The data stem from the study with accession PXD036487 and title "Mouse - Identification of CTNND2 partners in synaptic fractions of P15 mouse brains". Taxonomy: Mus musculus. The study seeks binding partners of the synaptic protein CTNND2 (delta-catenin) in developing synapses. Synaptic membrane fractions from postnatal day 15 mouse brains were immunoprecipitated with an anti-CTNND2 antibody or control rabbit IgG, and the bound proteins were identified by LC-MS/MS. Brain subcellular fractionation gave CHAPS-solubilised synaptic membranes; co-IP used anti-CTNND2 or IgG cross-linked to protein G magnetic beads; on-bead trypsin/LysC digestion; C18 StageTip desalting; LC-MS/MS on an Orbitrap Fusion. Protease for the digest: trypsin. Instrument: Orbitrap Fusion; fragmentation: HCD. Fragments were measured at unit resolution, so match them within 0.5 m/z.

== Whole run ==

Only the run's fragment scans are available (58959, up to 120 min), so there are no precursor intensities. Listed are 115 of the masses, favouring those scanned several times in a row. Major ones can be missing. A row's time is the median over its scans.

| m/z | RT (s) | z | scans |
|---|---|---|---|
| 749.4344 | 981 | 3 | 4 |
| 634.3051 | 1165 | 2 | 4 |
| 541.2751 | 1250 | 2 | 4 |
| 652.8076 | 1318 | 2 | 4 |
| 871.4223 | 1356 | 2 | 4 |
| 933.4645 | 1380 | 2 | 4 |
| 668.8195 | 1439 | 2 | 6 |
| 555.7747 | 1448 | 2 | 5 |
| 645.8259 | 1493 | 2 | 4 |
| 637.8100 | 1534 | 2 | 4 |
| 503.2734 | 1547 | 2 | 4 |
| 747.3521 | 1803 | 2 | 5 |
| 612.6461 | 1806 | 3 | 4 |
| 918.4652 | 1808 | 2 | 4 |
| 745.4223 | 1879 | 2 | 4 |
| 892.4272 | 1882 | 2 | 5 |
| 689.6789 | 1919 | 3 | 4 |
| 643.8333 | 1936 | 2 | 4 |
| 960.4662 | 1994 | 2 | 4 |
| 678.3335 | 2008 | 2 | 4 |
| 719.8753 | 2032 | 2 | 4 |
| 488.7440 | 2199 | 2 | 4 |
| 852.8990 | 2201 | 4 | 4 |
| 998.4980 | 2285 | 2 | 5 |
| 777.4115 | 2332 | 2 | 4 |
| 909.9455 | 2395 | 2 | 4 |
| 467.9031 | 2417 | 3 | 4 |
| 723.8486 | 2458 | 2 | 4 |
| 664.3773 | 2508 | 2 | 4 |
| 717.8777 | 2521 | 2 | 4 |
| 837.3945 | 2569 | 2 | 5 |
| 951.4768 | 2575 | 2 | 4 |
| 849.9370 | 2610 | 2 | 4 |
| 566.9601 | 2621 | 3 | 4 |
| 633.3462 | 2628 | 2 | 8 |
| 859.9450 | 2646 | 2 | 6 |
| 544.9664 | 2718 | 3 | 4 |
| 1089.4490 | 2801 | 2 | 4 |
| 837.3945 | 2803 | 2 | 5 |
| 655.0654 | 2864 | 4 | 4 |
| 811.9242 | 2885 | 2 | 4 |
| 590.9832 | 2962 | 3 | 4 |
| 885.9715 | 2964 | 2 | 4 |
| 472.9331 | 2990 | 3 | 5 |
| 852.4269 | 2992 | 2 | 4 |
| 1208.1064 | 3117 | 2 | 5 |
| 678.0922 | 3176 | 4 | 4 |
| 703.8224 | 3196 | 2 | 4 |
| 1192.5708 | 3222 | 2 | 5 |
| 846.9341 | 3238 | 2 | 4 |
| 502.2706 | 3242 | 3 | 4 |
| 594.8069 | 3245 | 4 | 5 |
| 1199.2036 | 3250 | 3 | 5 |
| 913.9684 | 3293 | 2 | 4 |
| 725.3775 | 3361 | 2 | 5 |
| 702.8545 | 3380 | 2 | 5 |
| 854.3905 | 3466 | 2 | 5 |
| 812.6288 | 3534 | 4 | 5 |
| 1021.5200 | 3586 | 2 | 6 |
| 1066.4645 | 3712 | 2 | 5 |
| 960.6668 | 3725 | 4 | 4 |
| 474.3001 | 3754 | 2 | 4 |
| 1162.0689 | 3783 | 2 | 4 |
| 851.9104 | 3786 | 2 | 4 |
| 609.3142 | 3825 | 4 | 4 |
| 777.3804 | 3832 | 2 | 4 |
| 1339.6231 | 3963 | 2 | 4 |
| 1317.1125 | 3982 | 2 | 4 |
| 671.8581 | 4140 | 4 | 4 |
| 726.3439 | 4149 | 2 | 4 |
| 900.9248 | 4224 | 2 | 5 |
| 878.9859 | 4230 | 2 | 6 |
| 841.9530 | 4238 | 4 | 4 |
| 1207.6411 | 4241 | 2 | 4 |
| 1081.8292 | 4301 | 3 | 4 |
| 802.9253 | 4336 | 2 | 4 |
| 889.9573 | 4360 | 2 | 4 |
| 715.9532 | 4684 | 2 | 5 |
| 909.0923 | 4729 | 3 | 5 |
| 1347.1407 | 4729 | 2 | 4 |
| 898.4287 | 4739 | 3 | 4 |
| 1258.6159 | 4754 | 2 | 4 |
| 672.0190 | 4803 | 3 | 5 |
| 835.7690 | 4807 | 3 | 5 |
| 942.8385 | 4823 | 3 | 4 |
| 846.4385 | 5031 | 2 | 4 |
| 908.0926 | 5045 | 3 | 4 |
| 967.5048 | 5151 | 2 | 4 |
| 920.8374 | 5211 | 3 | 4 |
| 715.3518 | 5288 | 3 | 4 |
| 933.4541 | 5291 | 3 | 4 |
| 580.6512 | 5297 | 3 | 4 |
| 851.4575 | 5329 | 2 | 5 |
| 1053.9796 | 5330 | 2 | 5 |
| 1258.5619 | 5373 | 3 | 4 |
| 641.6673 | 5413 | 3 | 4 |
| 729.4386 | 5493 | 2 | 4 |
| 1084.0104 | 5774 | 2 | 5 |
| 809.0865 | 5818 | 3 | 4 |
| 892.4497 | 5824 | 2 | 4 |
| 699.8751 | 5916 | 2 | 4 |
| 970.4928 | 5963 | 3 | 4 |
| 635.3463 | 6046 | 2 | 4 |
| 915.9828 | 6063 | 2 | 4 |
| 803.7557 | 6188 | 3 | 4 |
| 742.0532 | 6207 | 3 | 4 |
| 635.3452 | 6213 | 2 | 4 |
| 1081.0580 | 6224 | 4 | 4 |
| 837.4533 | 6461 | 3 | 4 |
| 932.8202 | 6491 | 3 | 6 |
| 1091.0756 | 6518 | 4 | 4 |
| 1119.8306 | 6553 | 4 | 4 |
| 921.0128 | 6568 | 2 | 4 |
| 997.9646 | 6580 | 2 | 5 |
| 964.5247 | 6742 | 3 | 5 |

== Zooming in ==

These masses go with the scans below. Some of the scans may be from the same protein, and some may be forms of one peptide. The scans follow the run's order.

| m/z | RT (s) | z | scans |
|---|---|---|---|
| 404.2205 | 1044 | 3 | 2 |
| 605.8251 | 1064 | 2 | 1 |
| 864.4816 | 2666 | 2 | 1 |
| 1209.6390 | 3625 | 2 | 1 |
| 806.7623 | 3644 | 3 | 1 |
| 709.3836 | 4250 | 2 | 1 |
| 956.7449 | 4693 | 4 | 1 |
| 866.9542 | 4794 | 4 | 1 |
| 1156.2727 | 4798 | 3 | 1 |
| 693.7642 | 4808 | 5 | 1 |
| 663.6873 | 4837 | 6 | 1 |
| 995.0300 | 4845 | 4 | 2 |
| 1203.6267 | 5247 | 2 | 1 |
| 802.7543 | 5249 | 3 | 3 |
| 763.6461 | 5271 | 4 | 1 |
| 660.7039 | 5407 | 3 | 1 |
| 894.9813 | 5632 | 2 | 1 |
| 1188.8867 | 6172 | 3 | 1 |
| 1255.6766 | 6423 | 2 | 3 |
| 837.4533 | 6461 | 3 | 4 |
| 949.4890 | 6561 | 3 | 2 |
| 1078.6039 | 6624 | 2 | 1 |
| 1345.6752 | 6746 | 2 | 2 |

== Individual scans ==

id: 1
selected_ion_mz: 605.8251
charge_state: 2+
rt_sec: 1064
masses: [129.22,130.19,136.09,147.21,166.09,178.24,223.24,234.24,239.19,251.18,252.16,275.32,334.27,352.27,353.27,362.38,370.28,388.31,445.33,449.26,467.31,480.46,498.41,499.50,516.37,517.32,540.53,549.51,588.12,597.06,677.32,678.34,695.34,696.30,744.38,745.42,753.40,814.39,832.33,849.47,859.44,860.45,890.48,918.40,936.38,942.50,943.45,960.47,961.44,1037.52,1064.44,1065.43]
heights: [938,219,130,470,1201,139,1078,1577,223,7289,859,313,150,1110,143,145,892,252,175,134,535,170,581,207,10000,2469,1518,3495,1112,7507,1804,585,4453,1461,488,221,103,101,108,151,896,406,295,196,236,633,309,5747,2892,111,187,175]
Top hit: LHTDLDPGSKK
Confidence in the match: 99%
Source protein: Cadherin-8 (Cdh8, P97291)
Marked peaks: 129.22 -> y1-H2O or y2-H2O 2+; 147.21 -> y1; 223.24 -> a2; 251.18 -> b2; 275.32 -> y2; 352.27 -> b3; 353.27 -> b3 isotope; 449.26 -> b4-H2O; 467.31 -> b4; 498.41 -> y5-H2O; 499.50 -> y5-H2O isotope; 516.37 -> y5; 517.32 -> y5 isotope; 540.53 -> y10-H2O 2+; 549.51 -> y10 2+; 597.06 -> p-H2O 2+; 677.32 -> b6-H2O; 695.34 -> b6; 696.30 -> b6 isotope; 744.38 -> y7; 745.42 -> y7 isotope; 859.44 -> y8; 860.45 -> y8 isotope; 918.40 -> b9-H2O; 936.38 -> b9; 942.50 -> y9-H2O; 960.47 -> y9; 961.44 -> y9 isotope

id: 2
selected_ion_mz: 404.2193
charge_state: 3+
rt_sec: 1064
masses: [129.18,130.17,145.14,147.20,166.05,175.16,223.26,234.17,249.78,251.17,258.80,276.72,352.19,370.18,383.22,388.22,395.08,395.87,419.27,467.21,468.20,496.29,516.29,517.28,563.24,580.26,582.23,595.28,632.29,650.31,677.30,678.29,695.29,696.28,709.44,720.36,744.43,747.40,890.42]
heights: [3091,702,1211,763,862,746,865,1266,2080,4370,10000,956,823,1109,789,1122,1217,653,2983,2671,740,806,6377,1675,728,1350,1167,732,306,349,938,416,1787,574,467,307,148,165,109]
Same neutral mass as scan 1, at another charge and at about the same time. Shared peaks include scan 1's b2, b3, b4, b6, y1, y5 and y7.
Top hit: LHTDLDPGSKK
Confidence in the match: 99%
Source protein: Cadherin-8 (Cdh8, P97291)
Marked peaks: 129.18 -> y1-H2O; 147.20 -> y1; 234.17 -> b4 2+; 249.78 -> y5-H2O 2+; 251.17 -> b2; 258.80 -> y5 2+; 352.19 -> b3; 419.27 -> y4; 467.21 -> b4; 468.20 -> b4 isotope; 516.29 -> y5; 517.28 -> y5 isotope; 580.26 -> b5; 677.30 -> b6-H2O; 678.29 -> b6-H2O isotope; 695.29 -> b6; 696.28 -> b6 isotope; 744.43 -> y7

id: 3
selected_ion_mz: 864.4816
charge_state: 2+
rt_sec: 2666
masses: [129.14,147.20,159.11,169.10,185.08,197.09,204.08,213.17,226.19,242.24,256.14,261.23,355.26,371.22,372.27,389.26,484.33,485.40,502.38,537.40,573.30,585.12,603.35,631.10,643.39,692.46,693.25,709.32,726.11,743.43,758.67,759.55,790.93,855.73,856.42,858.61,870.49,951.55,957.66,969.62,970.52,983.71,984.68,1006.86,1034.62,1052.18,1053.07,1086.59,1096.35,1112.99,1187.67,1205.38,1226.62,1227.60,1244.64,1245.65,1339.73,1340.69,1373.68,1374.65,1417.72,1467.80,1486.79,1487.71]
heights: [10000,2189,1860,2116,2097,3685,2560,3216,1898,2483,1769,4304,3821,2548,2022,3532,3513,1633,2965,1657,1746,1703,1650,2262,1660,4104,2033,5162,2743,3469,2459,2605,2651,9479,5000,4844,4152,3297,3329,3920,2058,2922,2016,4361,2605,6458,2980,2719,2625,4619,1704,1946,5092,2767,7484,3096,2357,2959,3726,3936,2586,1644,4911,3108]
Top hit: KIIEGTEVVQEIQNK
Confidence in the match: 99%
Source protein: Phosphoinositide 3-kinase regulatory subunit 4 (Pik3r4, Q8VD65)
Marked peaks: 129.14 -> y1-H2O; 147.20 -> y1; 242.24 -> b2; 261.23 -> y2; 355.26 -> b3; 371.22 -> y3-H2O; 389.26 -> y3; 484.33 -> b4; 502.38 -> y4; 759.55 -> y6; 855.73 -> p-H2O 2+; 858.61 -> y7; 870.49 -> b8; 951.55 -> b9-H2O; 957.66 -> y8; 969.62 -> b9; 970.52 -> b9 isotope; 1086.59 -> y9; 1187.67 -> y10; 1226.62 -> b11; 1244.64 -> y11; 1245.65 -> y11 isotope; 1339.73 -> b12; 1373.68 -> y12; 1374.65 -> y12 isotope; 1467.80 -> b13; 1486.79 -> y13; 1487.71 -> y13 isotope

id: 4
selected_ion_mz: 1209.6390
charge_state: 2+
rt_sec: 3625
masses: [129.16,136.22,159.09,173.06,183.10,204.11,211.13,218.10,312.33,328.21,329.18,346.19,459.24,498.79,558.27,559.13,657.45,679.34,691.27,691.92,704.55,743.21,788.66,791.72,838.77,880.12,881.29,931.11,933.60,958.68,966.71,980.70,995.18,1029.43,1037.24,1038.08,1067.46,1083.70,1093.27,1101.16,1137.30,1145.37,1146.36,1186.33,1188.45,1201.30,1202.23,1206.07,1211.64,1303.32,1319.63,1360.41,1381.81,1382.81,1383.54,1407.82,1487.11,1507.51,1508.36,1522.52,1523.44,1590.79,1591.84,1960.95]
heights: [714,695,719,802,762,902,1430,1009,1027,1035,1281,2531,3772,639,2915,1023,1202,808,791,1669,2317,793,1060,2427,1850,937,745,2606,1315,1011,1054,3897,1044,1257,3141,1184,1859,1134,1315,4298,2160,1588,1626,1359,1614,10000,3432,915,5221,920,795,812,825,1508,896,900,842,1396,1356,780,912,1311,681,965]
Top hit: TALPNMDREAKEEYLVVIQAK
Confidence in the match: 99%
Source protein: Cadherin-8 (Cdh8, P97291)
Marked peaks: 129.16 -> y1-H2O; 136.22 -> imm. Y; 173.06 -> b2; 218.10 -> y2; 328.21 -> y3-H2O; 329.18 -> y3-NH3; 346.19 -> y3; 459.24 -> y4; 558.27 -> y5; 559.13 -> y5 isotope; 657.45 -> y6; 743.21 -> b7; 838.77 -> y14 2+; 931.11 -> b16 2+; 933.60 -> y8; 980.70 -> b17 2+; 1037.24 -> b18 2+; 1067.46 -> y18 2+; 1101.16 -> b19 2+; 1319.63 -> y11

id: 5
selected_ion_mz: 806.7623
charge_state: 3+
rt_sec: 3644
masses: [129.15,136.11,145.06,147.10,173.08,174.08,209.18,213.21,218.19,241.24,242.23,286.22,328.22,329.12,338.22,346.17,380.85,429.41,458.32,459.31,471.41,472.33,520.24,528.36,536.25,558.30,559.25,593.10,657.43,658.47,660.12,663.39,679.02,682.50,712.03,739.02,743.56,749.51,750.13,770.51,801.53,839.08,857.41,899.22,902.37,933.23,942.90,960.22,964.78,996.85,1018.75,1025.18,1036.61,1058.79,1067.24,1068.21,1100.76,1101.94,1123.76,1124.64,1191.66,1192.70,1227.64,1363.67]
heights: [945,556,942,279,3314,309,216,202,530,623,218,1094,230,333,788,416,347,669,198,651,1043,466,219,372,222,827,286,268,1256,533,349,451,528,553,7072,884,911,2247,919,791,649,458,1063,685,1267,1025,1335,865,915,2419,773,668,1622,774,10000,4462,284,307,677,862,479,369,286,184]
Same neutral mass as scan 4, at another charge and at about the same time. The peaks in common include that scan's b2, y2, y3, y4, y5, y6 and y18 2+.
Top hit: TALPNMDREAKEEYLVVIQAK
Confidence in the match: 99%
Source protein: Cadherin-8 (Cdh8, P97291)
Marked peaks: 129.15 -> y1-H2O; 136.11 -> imm. Y; 145.06 -> a2; 147.10 -> y1; 173.08 -> b2; 218.19 -> y2; 286.22 -> b3; 328.22 -> y3-H2O; 346.17 -> y3; 459.31 -> y4; 558.30 -> y5; 559.25 -> y5 isotope; 657.43 -> y6; 658.47 -> y6 isotope; 679.02 -> b12 2+; 712.03 -> y18 3+; 743.56 -> b13 2+; 749.51 -> y19 3+; 770.51 -> y7; 1018.75 -> y17 2+; 1067.24 -> y18 2+; 1123.76 -> y19 2+; 1191.66 -> y10; 1192.70 -> y10 isotope; 1227.64 -> b11

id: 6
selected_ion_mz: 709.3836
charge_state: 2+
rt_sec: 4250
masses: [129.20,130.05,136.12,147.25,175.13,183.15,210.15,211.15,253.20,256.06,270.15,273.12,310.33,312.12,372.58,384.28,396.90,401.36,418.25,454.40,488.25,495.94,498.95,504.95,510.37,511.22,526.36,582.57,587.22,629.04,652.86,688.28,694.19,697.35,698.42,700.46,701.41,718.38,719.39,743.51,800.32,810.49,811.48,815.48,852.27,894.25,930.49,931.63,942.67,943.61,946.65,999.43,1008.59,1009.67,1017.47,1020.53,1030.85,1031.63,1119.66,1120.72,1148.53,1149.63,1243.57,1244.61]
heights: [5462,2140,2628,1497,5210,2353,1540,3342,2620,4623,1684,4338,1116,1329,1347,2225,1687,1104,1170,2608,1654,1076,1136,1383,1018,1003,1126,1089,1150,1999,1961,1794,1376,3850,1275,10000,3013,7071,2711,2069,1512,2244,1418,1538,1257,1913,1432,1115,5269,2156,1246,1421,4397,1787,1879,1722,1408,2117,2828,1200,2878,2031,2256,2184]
Top hit: IRFWDLVSPER
Confidence in the match: 99%
Source protein: Phosphoinositide 3-kinase regulatory subunit 4 (Pik3r4, Q8VD65)
Marked peaks: 175.13 -> y1; 253.20 -> b2-NH3; 270.15 -> b2; 401.36 -> y3; 488.25 -> y4; 587.22 -> y5; 652.86 -> y10 2+; 718.38 -> b5; 719.39 -> b5 isotope; 815.48 -> y7; 930.49 -> b7; 1017.47 -> b8; 1148.53 -> y9; 1149.63 -> y9 isotope; 1243.57 -> b10; 1244.61 -> b10 isotope

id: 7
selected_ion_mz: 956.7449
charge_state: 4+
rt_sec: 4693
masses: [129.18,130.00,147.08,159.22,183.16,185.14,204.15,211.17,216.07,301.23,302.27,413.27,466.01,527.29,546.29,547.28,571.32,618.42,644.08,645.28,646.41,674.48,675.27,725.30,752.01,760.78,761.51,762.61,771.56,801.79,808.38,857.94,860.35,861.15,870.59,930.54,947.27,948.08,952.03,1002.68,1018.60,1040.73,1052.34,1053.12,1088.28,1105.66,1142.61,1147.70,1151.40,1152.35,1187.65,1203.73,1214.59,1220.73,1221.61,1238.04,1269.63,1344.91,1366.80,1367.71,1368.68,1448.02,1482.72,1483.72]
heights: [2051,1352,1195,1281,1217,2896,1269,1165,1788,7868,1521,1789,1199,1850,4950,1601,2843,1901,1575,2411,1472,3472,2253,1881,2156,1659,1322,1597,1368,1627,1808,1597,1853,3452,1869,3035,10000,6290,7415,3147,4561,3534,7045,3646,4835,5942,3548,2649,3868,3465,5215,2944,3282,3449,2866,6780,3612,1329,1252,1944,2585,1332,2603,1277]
Top hit: LDREEKAEYTLTAQAVDFETNKPLEPPSEFIIK at M+2
Confidence in the match: 75%
Other candidates: LDREEKAEYTLTAQAVDFETN(+0.98)KPLEPPSEFIIK at M+1 (10%)
Source protein: Cadherin-8 (Cdh8, P97291)
Marked peaks, assuming the first: 129.18 -> y1-H2O; 147.08 -> y1; 211.17 -> b2-H2O; 466.01 -> y8 2+; 618.42 -> b10 2+; 760.78 -> b13 2+; 771.56 -> b6; 860.35 -> b15 2+; 930.54 -> y8; 952.03 -> p-H2O 4+; 1002.68 -> y17 2+; 1040.73 -> b18 2+; 1052.34 -> y18 2+; 1105.66 -> b19 2+; 1151.40 -> y20 2+; 1238.04 -> y22 2+; 1269.63 -> y11; 1344.91 -> y24 2+

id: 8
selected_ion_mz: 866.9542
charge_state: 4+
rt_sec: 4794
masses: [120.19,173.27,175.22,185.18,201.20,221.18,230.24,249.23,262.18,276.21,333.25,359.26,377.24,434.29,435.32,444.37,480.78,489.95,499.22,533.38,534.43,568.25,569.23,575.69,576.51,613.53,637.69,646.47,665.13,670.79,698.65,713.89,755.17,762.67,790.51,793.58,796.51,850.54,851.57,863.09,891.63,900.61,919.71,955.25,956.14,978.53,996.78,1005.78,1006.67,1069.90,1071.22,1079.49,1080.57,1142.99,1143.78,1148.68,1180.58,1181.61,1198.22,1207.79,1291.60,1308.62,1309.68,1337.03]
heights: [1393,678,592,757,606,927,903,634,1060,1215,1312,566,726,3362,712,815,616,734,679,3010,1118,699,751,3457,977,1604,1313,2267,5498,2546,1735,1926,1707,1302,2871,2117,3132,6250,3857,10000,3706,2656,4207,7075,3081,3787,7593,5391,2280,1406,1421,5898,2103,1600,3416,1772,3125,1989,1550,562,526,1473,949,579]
Top hit: RGPESLPVGHHDIITDIATFQTTQGFIVTASR
Confidence in the match: 99%
Source protein: Phosphoinositide 3-kinase regulatory subunit 4 (Pik3r4, Q8VD65)
Marked peaks: 120.19 -> imm. F; 175.22 -> y1; 262.18 -> y2; 333.25 -> y3; 434.29 -> y4; 435.32 -> y4 isotope; 489.95 -> y9 2+; 499.22 -> a5; 533.38 -> y5; 534.43 -> y5 isotope; 575.69 -> b16 3+; 613.53 -> b17 3+; 646.47 -> y6; 670.79 -> b19 3+; 698.65 -> b13 2+; 755.17 -> b14 2+; 762.67 -> b21 3+; 793.58 -> y7; 796.51 -> b22 3+ or b15-H2O 2+; 850.54 -> y8; 851.57 -> y8 isotope; 863.09 -> b16 2+; 891.63 -> b25 3+; 919.71 -> b17 2+; 955.25 -> b18 2+; 978.53 -> y9; 996.78 -> b19-H2O 2+; 1005.78 -> b19 2+; 1079.49 -> y10 or b20 2+; 1142.99 -> b21 2+; 1180.58 -> y11; 1181.61 -> y11 isotope; 1308.62 -> y12 or b24 2+; 1337.03 -> b25 2+

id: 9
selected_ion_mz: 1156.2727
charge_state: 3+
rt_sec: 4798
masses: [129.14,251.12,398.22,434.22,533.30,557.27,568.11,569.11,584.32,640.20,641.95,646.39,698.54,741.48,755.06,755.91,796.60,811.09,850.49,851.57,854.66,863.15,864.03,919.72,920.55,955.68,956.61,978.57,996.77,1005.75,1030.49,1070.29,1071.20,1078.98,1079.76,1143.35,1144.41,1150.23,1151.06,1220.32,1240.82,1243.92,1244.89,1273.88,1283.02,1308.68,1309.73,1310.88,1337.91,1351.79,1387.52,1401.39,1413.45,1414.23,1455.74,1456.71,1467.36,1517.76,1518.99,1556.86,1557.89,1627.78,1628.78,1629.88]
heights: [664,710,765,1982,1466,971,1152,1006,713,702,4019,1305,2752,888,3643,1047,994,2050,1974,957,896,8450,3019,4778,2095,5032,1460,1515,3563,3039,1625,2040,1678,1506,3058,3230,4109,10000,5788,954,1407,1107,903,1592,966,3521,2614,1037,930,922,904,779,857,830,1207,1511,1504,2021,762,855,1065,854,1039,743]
Top hit: RGPESLPVGHHDIITDIATFQTTQGFIVTASR at M+2
Confidence in the match: 98%
Source protein: Phosphoinositide 3-kinase regulatory subunit 4 (Pik3r4, Q8VD65)
Marked peaks: 129.14 -> a1; 434.22 -> y4; 533.30 -> y5; 584.32 -> b11 2+; 640.20 -> b6; 641.95 -> b12 2+; 646.39 -> y6; 698.54 -> b13 2+; 755.06 -> b14 2+; 850.49 -> y8; 851.57 -> y8 isotope; 863.15 -> b16 2+; 919.72 -> b17 2+; 978.57 -> y9; 996.77 -> b19-H2O 2+; 1005.75 -> b19 2+; 1030.49 -> b10; 1070.29 -> b20-H2O 2+; 1078.98 -> b20 2+; 1143.35 -> b21 2+; 1308.68 -> y12; 1309.73 -> y12 isotope; 1401.39 -> b26-H2O 2+; 1413.45 -> y26 2+; 1455.74 -> y13; 1556.86 -> y14; 1557.89 -> b29-H2O 2+; 1627.78 -> y15; 1628.78 -> y15 isotope

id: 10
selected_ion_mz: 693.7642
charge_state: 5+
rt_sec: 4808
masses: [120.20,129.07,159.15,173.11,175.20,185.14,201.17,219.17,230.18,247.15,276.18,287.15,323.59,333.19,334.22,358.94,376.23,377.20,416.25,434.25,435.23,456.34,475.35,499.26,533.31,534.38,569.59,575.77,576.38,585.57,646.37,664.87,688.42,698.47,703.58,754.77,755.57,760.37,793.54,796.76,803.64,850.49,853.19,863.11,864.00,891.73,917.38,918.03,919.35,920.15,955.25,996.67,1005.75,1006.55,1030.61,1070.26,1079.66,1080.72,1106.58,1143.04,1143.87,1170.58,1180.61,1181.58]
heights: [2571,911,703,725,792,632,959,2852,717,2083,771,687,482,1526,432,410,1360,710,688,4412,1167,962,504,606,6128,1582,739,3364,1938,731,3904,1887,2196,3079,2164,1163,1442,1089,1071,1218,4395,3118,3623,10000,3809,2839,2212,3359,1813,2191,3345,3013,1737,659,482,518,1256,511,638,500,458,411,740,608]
The same neutral mass as scan 8, at another charge and at about the same time. Shared peaks include that scan's y1, y3, y4, y5, y6, y7, y8 and y11.
Top hit: RGPESLPVGHHDIITDIATFQTTQGFIVTASR
Confidence in the match: 99%
Source protein: Phosphoinositide 3-kinase regulatory subunit 4 (Pik3r4, Q8VD65)
Marked peaks: 120.20 -> imm. F; 129.07 -> a1; 175.20 -> y1; 333.19 -> y3; 416.25 -> y4-H2O; 434.25 -> y4; 435.23 -> y4 isotope; 499.26 -> a5; 533.31 -> y5; 534.38 -> y5 isotope; 575.77 -> b16 3+; 646.37 -> y6; 698.47 -> b13 2+; 754.77 -> b14 2+; 793.54 -> y7; 850.49 -> y8; 863.11 -> b16 2+; 891.73 -> b25 3+; 919.35 -> b17 2+ or y17-H2O 2+; 955.25 -> b18 2+; 996.67 -> b19-H2O 2+; 1005.75 -> b19 2+; 1030.61 -> b10; 1070.26 -> b20-H2O 2+; 1079.66 -> y10; 1080.72 -> y10 isotope; 1143.04 -> b21 2+; 1180.61 -> y11; 1181.58 -> y11 isotope

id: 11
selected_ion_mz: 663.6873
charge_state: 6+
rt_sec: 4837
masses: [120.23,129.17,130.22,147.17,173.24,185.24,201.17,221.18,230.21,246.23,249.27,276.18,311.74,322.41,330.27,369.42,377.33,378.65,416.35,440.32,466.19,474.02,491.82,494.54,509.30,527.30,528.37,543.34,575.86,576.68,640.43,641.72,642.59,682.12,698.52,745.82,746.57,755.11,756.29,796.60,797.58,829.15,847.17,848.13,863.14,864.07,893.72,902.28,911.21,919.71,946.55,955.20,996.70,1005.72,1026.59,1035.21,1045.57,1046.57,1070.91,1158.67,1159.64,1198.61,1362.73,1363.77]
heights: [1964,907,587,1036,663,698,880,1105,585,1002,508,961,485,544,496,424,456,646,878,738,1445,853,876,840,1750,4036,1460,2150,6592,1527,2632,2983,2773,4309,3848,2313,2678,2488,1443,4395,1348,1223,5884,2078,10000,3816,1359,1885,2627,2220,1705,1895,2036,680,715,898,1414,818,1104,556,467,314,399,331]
Compared with scan 8, the neutral mass is about 512.29 Da heavier. Recurring here: scan 8's b13 2+, b14 2+, b16 2+, b17 2+, b18 2+ and b19 2+. Shifted by that mass: scan 8's y4 to 946.55 (y9 here), y5 to 1045.57 (y10 here), y6 to 1158.67 (y11 here), y8 to 1362.73 (y13 here).
Top hit: RGPESLPVGHHDIITDIATFQTTQGFIVTASRDGIVK
Confidence in the match: 99%
Source protein: Phosphoinositide 3-kinase regulatory subunit 4 (Pik3r4, Q8VD65)
Marked peaks: 120.23 -> imm. F; 129.17 -> a1 or y1-H2O; 147.17 -> y1; 246.23 -> y2; 369.42 -> b7 2+; 416.35 -> y4; 440.32 -> b4; 474.02 -> y9 2+; 509.30 -> b5-H2O; 527.30 -> b5; 528.37 -> b5 isotope; 640.43 -> b6; 641.72 -> b12 2+; 682.12 -> y13 2+; 698.52 -> b13 2+; 755.11 -> b14 2+; 847.17 -> y16 2+; 863.14 -> b16 2+; 911.21 -> y17 2+; 919.71 -> b17 2+; 946.55 -> y9; 955.20 -> b18 2+; 996.70 -> b19-H2O 2+; 1005.72 -> b19 2+; 1035.21 -> y19 2+; 1045.57 -> y10; 1046.57 -> y10 isotope; 1070.91 -> y20 2+; 1158.67 -> y11; 1159.64 -> y11 isotope; 1362.73 -> y13; 1363.77 -> y13 isotope

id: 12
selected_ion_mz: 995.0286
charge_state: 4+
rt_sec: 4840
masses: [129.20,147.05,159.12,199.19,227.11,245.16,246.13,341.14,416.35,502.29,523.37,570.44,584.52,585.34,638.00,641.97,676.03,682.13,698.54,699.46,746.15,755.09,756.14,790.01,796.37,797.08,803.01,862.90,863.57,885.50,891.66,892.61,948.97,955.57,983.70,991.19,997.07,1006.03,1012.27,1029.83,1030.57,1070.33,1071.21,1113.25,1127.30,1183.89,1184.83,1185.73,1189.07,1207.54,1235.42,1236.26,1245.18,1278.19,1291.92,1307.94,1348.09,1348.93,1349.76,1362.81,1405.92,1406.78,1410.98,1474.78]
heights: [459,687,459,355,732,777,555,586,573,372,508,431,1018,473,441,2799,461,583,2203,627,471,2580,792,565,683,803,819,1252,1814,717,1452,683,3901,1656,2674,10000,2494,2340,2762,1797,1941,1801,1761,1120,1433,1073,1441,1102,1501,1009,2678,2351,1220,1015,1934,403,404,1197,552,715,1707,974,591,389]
The same neutral mass as scan 11, at another charge and at about the same time. The peaks in common include that scan's b12 2+, b13 2+, b14 2+, b16 2+, y1, y4, y13 and y13 2+.
Top hit: RGPESLPVGHHDIITDIATFQTTQGFIVTASRDGIVK
Confidence in the match: 90%
Source protein: Phosphoinositide 3-kinase regulatory subunit 4 (Pik3r4, Q8VD65)
Marked peaks: 147.05 -> y1; 416.35 -> y4; 523.37 -> y10 2+; 584.52 -> b11 2+; 641.97 -> b12 2+; 682.13 -> y13 2+; 698.54 -> b13 2+; 755.09 -> b14 2+; 862.90 -> b16 2+; 891.66 -> b25 3+; 1030.57 -> b10; 1070.33 -> b20-H2O 2+ or y20 2+; 1127.30 -> y21 2+; 1184.83 -> y22 2+ or b22-H2O 2+; 1235.42 -> y23 2+ or b23-H2O 2+; 1291.92 -> y24 2+; 1362.81 -> y13; 1405.92 -> y26 2+

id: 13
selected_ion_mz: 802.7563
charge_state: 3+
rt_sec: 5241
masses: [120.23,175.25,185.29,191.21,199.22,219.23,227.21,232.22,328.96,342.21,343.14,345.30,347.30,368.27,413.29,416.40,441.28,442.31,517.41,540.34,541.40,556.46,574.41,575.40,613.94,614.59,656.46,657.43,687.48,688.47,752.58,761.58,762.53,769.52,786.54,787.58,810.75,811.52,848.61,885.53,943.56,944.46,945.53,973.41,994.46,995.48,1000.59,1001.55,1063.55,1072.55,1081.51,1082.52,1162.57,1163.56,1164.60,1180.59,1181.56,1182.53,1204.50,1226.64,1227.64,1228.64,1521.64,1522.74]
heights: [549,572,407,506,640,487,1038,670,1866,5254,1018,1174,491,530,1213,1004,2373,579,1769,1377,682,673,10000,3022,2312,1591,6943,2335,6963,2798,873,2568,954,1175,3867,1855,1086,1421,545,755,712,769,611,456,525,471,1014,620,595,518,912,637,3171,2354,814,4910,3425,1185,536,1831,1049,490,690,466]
Top hit: FAQSLYHFSVPEDVVLGTAIGR
Confidence in the match: 99%
Source protein: Cadherin-8 (Cdh8, P97291)
Marked peaks: 175.25 -> y1; 191.21 -> a2; 219.23 -> b2; 232.22 -> y2; 345.30 -> y3; 347.30 -> b3; 416.40 -> y4; 517.41 -> y5; 574.41 -> y6; 575.40 -> y6 isotope; 613.94 -> y12 2+; 687.48 -> y7; 688.47 -> y7 isotope; 752.58 -> b13-H2O 2+; 761.58 -> b13 2+; 769.52 -> y8-NH3; 786.54 -> y8; 787.58 -> y8 isotope; 810.75 -> b14 2+; 885.53 -> y9; 994.46 -> b8; 1000.59 -> y10; 1001.55 -> y10 isotope; 1063.55 -> b9-H2O; 1081.51 -> b9; 1082.52 -> b9 isotope; 1162.57 -> b10-H2O; 1180.59 -> b10; 1181.56 -> b10 isotope; 1226.64 -> y12; 1227.64 -> y12 isotope; 1521.64 -> b13; 1522.74 -> b13 isotope

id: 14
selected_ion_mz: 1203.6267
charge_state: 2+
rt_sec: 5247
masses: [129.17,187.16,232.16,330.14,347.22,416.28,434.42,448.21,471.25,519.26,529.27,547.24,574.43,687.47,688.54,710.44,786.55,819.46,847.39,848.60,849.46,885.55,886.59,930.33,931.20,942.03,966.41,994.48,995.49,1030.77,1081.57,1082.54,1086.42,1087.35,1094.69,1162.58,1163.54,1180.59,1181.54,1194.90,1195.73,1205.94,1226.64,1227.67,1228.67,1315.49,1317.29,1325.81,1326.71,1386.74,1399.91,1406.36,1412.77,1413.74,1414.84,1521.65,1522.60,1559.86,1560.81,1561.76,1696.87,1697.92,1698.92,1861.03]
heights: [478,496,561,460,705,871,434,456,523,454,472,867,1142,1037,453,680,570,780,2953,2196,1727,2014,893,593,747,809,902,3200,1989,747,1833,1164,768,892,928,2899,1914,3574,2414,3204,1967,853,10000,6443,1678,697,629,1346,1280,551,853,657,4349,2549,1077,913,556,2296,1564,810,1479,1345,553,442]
The same neutral mass as scan 13, in a different charge state and at about the same time. The peaks in common include that scan's b13, y2, y4, y6, y7, y8, y9 and y12.
Top hit: FAQSLYHFSVPEDVVLGTAIGR
Confidence in the match: 99%
Source protein: Cadherin-8 (Cdh8, P97291)
Marked peaks: 232.16 -> y2; 330.14 -> b3-NH3; 347.22 -> b3; 416.28 -> y4; 519.26 -> a5; 529.27 -> b5-H2O; 547.24 -> b5; 574.43 -> y6; 687.47 -> y7; 688.54 -> y7 isotope; 710.44 -> b6; 786.55 -> y8; 819.46 -> a7; 847.39 -> b7; 885.55 -> y9; 886.59 -> y9 isotope; 966.41 -> a8; 994.48 -> b8; 995.49 -> b8 isotope; 1030.77 -> y19 2+; 1081.57 -> b9; 1082.54 -> b9 isotope; 1094.69 -> y20 2+; 1162.58 -> b10-H2O; 1180.59 -> b10; 1181.54 -> b10 isotope; 1194.90 -> p-H2O 2+; 1226.64 -> y12; 1227.67 -> y12 isotope; 1325.81 -> y13; 1326.71 -> y13 isotope; 1412.77 -> y14; 1413.74 -> y14 isotope; 1521.65 -> b13; 1522.60 -> b13 isotope; 1559.86 -> y15; 1560.81 -> y15 isotope; 1696.87 -> y16; 1697.92 -> y16 isotope

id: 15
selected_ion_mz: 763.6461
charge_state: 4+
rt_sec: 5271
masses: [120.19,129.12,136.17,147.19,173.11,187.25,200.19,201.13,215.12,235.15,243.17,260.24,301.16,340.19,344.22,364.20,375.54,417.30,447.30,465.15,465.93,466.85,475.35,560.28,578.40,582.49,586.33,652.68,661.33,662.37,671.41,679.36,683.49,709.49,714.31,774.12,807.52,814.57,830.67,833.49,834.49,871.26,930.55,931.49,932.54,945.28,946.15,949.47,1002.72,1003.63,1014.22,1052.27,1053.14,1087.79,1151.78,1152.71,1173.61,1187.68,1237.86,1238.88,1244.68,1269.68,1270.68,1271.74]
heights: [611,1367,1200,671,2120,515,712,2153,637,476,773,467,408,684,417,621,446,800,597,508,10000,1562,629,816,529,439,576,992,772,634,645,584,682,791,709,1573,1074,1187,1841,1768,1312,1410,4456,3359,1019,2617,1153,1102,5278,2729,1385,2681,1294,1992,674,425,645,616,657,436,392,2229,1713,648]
Top hit: AEYTLTAQAVDFETNKPLEPPSEFIIK
Confidence in the match: 99%
Source protein: Cadherin-8 (Cdh8, P97291)
Marked peaks: 120.19 -> imm. F; 129.12 -> y1-H2O; 136.17 -> imm. Y; 147.19 -> y1; 173.11 -> a2; 187.25 -> y3 2+; 201.13 -> b2; 243.17 -> y2-NH3; 260.24 -> y2; 364.20 -> b3; 417.30 -> y7 2+; 465.15 -> b4; 465.93 -> y8 2+; 560.28 -> b5-H2O; 578.40 -> b5; 661.33 -> b6-H2O; 679.36 -> b6; 833.49 -> y7; 871.26 -> y15 2+; 930.55 -> y8; 931.49 -> y8 isotope; 945.28 -> y16 2+; 949.47 -> b9; 1002.72 -> y17 2+; 1052.27 -> y18 2+; 1087.79 -> y19 2+; 1151.78 -> y20 2+; 1237.86 -> y22 2+; 1269.68 -> y11; 1270.68 -> y11 isotope

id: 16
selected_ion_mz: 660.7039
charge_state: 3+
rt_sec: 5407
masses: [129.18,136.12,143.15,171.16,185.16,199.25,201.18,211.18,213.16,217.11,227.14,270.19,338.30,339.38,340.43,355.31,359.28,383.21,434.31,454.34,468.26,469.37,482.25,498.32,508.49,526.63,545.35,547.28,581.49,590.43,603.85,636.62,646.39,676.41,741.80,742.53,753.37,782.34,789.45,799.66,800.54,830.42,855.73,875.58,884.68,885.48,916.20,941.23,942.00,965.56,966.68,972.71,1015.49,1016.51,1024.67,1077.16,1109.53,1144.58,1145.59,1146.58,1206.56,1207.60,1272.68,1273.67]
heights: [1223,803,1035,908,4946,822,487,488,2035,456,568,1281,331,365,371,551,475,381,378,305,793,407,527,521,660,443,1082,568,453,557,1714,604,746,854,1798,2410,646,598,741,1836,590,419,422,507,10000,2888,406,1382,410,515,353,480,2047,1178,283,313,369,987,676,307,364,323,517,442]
Top hit: VIGIDPIKEPELMWLAR
Confidence in the match: 99%
Source protein: Centrosomal protein of 164 kDa (Cep164, Q5DU05)
Marked peaks: 185.16 -> a2; 213.16 -> b2; 270.19 -> b3; 359.28 -> y3; 383.21 -> b4; 498.32 -> b5; 508.49 -> y8 2+; 545.35 -> y4; 676.41 -> y5; 741.80 -> y12 2+; 789.45 -> y6; 799.66 -> y13 2+; 884.68 -> y15 2+; 941.23 -> y16 2+; 965.56 -> b9; 966.68 -> b9 isotope; 1015.49 -> y8; 1016.51 -> y8 isotope; 1144.58 -> y9; 1145.59 -> y9 isotope; 1272.68 -> y10; 1273.67 -> y10 isotope

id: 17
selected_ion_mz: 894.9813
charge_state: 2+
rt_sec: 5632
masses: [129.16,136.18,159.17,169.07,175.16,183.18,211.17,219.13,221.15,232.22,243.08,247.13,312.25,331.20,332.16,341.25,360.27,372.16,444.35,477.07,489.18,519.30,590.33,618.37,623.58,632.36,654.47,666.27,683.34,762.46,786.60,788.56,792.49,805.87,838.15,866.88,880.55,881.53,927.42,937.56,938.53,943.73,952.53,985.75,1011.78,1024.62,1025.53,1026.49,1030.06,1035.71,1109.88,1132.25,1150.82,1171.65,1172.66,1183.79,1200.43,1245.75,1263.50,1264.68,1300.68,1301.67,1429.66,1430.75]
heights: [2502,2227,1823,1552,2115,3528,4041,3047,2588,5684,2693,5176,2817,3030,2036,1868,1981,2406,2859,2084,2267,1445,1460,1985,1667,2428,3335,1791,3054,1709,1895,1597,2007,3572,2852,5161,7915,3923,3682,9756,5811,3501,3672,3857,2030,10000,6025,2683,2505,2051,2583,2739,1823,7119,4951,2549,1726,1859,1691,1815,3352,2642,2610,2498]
Top hit: FVLEEFSGPEPILVGR
Confidence in the match: 99%
Source protein: Cadherin-8 (Cdh8, P97291)
Marked peaks: 175.16 -> y1; 219.13 -> a2; 232.22 -> y2; 247.13 -> b2; 331.20 -> y3; 360.27 -> b3; 444.35 -> y4; 489.18 -> b4; 590.33 -> a5; 618.37 -> b5; 654.47 -> y6; 880.55 -> y8; 881.53 -> y8 isotope; 937.56 -> y9; 938.53 -> y9 isotope; 1024.62 -> y10; 1025.53 -> y10 isotope; 1171.65 -> y11; 1172.66 -> y11 isotope; 1300.68 -> y12; 1301.67 -> y12 isotope; 1429.66 -> y13; 1430.75 -> y13 isotope

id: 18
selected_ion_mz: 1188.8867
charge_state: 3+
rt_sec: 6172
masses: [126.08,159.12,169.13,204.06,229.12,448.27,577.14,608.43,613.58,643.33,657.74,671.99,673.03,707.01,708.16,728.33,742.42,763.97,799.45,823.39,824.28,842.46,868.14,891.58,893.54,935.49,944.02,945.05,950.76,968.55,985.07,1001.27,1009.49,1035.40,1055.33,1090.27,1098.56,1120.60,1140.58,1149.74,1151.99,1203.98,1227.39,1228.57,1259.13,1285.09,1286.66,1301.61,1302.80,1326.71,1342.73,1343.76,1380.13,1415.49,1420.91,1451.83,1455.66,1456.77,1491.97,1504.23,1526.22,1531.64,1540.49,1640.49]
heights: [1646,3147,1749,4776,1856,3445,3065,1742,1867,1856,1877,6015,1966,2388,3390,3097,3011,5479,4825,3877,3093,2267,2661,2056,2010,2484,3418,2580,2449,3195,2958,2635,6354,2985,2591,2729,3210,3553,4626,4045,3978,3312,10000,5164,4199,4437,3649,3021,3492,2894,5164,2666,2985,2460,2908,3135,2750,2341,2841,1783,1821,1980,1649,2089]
Top hit: LSMHPLYQSWVIAAVQGNNEVSMWDMETGDR
Confidence in the match: 90%
Source protein: Phosphoinositide 3-kinase regulatory subunit 4 (Pik3r4, Q8VD65)
Marked peaks: 159.12 -> imm. W; 448.27 -> y4; 577.14 -> y5; 671.99 -> b11 2+; 708.16 -> y6; 728.33 -> y12 2+ or b12 2+; 763.97 -> b13 2+; 799.45 -> b14 2+; 823.39 -> y7; 842.46 -> b7; 1009.49 -> y8; 1055.33 -> y19 2+ or b19 2+; 1140.58 -> y9; 1227.39 -> y10; 1228.57 -> y10 isotope; 1326.71 -> y11; 1342.73 -> b11; 1343.76 -> b11 isotope; 1455.66 -> y12; 1456.77 -> y12 isotope

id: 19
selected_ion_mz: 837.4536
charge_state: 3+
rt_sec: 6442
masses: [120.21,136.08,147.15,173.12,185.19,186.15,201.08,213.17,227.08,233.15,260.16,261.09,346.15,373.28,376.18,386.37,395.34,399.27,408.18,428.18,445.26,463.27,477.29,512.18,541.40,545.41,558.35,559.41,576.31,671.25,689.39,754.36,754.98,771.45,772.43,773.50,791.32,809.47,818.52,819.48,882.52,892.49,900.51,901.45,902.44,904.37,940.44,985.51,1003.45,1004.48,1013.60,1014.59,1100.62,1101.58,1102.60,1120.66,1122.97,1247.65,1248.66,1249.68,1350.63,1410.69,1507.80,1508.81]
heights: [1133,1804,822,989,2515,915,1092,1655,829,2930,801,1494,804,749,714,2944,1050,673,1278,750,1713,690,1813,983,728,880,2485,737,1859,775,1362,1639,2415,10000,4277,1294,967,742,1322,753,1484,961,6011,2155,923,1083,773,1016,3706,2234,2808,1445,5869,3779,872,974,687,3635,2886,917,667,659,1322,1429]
Top hit: LVYSILEGQPYFSIEPETAIIK
Confidence in the match: 99%
Source protein: Cadherin-8 (Cdh8, P97291)
Marked peaks: 120.21 -> imm. F; 136.08 -> imm. Y; 147.15 -> y1; 185.19 -> a2; 213.17 -> b2; 260.16 -> y2; 373.28 -> y3; 376.18 -> b3; 386.37 -> y7 2+; 445.26 -> b4-H2O; 463.27 -> b4; 545.41 -> y5; 558.35 -> b5-H2O; 559.41 -> b5-H2O isotope; 576.31 -> b5; 689.39 -> b6; 754.36 -> y13 2+; 771.45 -> y7; 772.43 -> y7 isotope; 809.47 -> y14-H2O 2+; 818.52 -> b7 or y14 2+; 882.52 -> y8-H2O; 900.51 -> y8; 901.45 -> y8 isotope; 985.51 -> b9-H2O; 1003.45 -> b9; 1004.48 -> b9 isotope; 1013.60 -> y9; 1014.59 -> y9 isotope; 1100.62 -> y10 or b10; 1247.65 -> y11; 1248.66 -> y11 isotope; 1507.80 -> y13; 1508.81 -> y13 isotope

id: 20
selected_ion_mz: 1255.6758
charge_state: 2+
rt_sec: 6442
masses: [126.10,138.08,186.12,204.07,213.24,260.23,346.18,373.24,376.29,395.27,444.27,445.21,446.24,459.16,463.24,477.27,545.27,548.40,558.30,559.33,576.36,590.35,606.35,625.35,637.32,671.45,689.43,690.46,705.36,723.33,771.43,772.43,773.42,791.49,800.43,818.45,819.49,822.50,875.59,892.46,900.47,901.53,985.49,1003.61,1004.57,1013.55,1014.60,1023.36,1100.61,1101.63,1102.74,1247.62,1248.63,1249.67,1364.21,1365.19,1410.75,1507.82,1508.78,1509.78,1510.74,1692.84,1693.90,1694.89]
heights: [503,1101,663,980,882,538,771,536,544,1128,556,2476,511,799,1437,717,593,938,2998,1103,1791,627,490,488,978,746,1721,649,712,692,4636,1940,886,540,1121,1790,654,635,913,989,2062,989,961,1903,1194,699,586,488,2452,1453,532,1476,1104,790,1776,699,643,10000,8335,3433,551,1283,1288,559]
The same neutral mass as scan 19, at another charge and at about the same time. Recurring here: that scan's y2, y3, y5, y7, y8, y9, y11 and y13.
Top hit: LVYSILEGQPYFSIEPETAIIK
Confidence in the match: 99%
Source protein: Cadherin-8 (Cdh8, P97291)
Marked peaks: 213.24 -> b2; 260.23 -> y2; 373.24 -> y3; 376.29 -> b3; 444.27 -> y4; 445.21 -> b4-H2O; 463.24 -> b4; 545.27 -> y5; 548.40 -> a5; 558.30 -> b5-H2O; 559.33 -> b5-H2O isotope; 576.36 -> b5; 671.45 -> b6-H2O; 689.43 -> b6; 690.46 -> b6 isotope; 771.43 -> y7; 772.43 -> y7 isotope; 800.43 -> b7-H2O; 818.45 -> b7; 819.49 -> b7 isotope; 875.59 -> b8; 900.47 -> y8; 901.53 -> y8 isotope; 985.49 -> b9-H2O; 1003.61 -> b9; 1004.57 -> b9 isotope; 1013.55 -> y9; 1100.61 -> y10 or b10; 1247.62 -> y11; 1248.63 -> y11 isotope; 1507.82 -> y13; 1508.78 -> y13 isotope; 1692.84 -> y15; 1693.90 -> y15 isotope

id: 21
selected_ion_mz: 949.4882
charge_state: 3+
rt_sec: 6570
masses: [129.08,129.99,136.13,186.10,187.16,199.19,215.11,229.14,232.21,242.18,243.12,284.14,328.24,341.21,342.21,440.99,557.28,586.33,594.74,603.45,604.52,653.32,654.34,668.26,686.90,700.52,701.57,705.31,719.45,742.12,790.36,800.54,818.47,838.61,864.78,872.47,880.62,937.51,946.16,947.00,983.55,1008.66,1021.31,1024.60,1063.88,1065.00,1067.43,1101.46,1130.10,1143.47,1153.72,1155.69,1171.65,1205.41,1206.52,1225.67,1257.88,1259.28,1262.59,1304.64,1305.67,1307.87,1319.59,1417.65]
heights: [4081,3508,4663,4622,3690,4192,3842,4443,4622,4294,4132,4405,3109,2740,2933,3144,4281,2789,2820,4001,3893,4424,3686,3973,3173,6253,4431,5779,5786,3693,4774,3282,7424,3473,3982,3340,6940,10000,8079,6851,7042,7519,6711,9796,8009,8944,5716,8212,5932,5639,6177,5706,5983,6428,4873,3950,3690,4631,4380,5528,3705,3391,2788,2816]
Relative to scan 17, the neutral mass is about 1057.49 Da heavier. Shared peaks include scan 17's y2, y8, y9, y10 and y11. Moved by the same mass: scan 17's b2 to 1304.64 (b10 here), b3 to 1417.65 (b11 here).
Top hit: RGWVWNQMFVLEEFSGPEPILVGR
Confidence in the match: 90%
Source protein: Cadherin-8 (Cdh8, P97291)
Marked peaks: 129.08 -> a1; 186.10 -> a2; 232.21 -> y2; 557.28 -> y5; 586.33 -> y11 2+; 594.74 -> b9-H2O 2+ or b9-NH3 2+; 603.45 -> b9 2+; 838.61 -> b13 2+; 880.62 -> y8; 937.51 -> y9; 1024.60 -> y10; 1171.65 -> y11; 1304.64 -> b10; 1305.67 -> b10 isotope; 1417.65 -> b11

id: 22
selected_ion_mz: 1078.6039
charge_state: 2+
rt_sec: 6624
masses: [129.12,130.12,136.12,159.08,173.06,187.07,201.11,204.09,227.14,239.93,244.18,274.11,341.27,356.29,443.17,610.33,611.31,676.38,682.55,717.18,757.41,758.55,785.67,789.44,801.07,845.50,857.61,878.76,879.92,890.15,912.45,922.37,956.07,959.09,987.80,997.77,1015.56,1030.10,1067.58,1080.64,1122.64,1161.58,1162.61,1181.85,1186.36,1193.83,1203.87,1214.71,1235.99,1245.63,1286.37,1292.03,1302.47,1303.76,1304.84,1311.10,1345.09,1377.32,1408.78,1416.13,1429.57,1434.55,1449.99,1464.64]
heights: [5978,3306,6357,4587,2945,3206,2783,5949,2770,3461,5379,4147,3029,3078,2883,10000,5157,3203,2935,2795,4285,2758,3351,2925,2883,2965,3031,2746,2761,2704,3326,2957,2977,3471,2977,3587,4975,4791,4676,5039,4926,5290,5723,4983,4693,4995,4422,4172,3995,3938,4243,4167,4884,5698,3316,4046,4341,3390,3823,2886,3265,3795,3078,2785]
Top hit: unassigned

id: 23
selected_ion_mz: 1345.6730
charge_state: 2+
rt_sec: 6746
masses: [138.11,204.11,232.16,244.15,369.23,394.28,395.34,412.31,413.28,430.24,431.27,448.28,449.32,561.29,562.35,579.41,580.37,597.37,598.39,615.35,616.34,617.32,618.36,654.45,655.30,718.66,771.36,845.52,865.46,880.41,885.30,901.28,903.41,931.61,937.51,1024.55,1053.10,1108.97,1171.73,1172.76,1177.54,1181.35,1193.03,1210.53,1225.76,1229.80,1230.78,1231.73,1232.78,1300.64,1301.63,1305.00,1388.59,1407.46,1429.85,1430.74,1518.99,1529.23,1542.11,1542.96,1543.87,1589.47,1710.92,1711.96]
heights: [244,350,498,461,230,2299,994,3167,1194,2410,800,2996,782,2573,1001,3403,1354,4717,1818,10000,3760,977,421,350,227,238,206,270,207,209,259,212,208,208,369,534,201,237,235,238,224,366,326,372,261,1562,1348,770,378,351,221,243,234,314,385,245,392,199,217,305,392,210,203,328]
Against scan 21, the neutral mass is about 156.11 Da lighter. The peaks in common include that scan's y2, y8, y9, y10 and y11.
Top hit: GWVWNQMFVLEEFSGPEPILVGR
Confidence in the match: 90%
Source protein: Cadherin-8 (Cdh8, P97291)
Marked peaks: 232.16 -> y2; 244.15 -> b2; 615.35 -> a5; 654.45 -> y6; 771.36 -> b6; 880.41 -> y8; 885.30 -> b7-NH3; 937.51 -> y9; 1024.55 -> y10; 1171.73 -> y11; 1300.64 -> y12; 1301.63 -> y12 isotope; 1429.85 -> y13; 1430.74 -> y13 isotope; 1542.96 -> y14

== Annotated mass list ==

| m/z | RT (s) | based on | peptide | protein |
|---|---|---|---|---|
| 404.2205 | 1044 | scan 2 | LHTDLDPGSKK | Cdh8 |
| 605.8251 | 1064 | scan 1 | LHTDLDPGSKK | Cdh8 |
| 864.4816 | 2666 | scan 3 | KIIEGTEVVQEIQNK | Pik3r4 |
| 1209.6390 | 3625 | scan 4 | TALPNMDREAKEEYLVVIQAK | Cdh8 |
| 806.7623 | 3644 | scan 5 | TALPNMDREAKEEYLVVIQAK | Cdh8 |
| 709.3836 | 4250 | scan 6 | IRFWDLVSPER | Pik3r4 |
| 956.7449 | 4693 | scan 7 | LDREEKAEYTLTAQAVDFETNKPLEPPSEFIIK at M+2 (uncertain) | Cdh8 |
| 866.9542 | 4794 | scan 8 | RGPESLPVGHHDIITDIATFQTTQGFIVTASR | Pik3r4 |
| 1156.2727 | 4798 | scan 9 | RGPESLPVGHHDIITDIATFQTTQGFIVTASR at M+2 | Pik3r4 |
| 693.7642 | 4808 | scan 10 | RGPESLPVGHHDIITDIATFQTTQGFIVTASR | Pik3r4 |
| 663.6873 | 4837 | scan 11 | RGPESLPVGHHDIITDIATFQTTQGFIVTASRDGIVK | Pik3r4 |
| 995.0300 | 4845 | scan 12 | RGPESLPVGHHDIITDIATFQTTQGFIVTASRDGIVK | Pik3r4 |
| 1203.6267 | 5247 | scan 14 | FAQSLYHFSVPEDVVLGTAIGR | Cdh8 |
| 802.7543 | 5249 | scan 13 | FAQSLYHFSVPEDVVLGTAIGR | Cdh8 |
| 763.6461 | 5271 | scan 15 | AEYTLTAQAVDFETNKPLEPPSEFIIK | Cdh8 |
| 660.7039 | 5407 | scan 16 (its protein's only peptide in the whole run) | VIGIDPIKEPELMWLAR | Cep164 (rests on one peptide) |
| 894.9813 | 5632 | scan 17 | FVLEEFSGPEPILVGR | Cdh8 |
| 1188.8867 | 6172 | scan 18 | LSMHPLYQSWVIAAVQGNNEVSMWDMETGDR | Pik3r4 |
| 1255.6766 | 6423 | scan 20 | LVYSILEGQPYFSIEPETAIIK | Cdh8 |
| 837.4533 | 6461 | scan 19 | LVYSILEGQPYFSIEPETAIIK | Cdh8 |
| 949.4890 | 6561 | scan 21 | RGWVWNQMFVLEEFSGPEPILVGR | Cdh8 |
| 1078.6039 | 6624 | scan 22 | no label | - |
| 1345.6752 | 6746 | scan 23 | GWVWNQMFVLEEFSGPEPILVGR | Cdh8 |

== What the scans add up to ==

- Scans 1, 2, 4, 5, 7, 13, 14, 15, 17, 19, 20, 21 and 23: 9 peptides of Cadherin-8 (Cdh8, P97291). These scans cover residues 61-95, 124-156, 205-247 and 276-297 of its 799 residues.
- Scans 3, 6, 8, 9, 10, 11, 12 and 18: 5 peptides of Phosphoinositide 3-kinase regulatory subunit 4 (Pik3r4, Q8VD65). These scans cover residues 1190-1220, 1265-1275, 1293-1307 and 1319-1355 of its 1358 residues.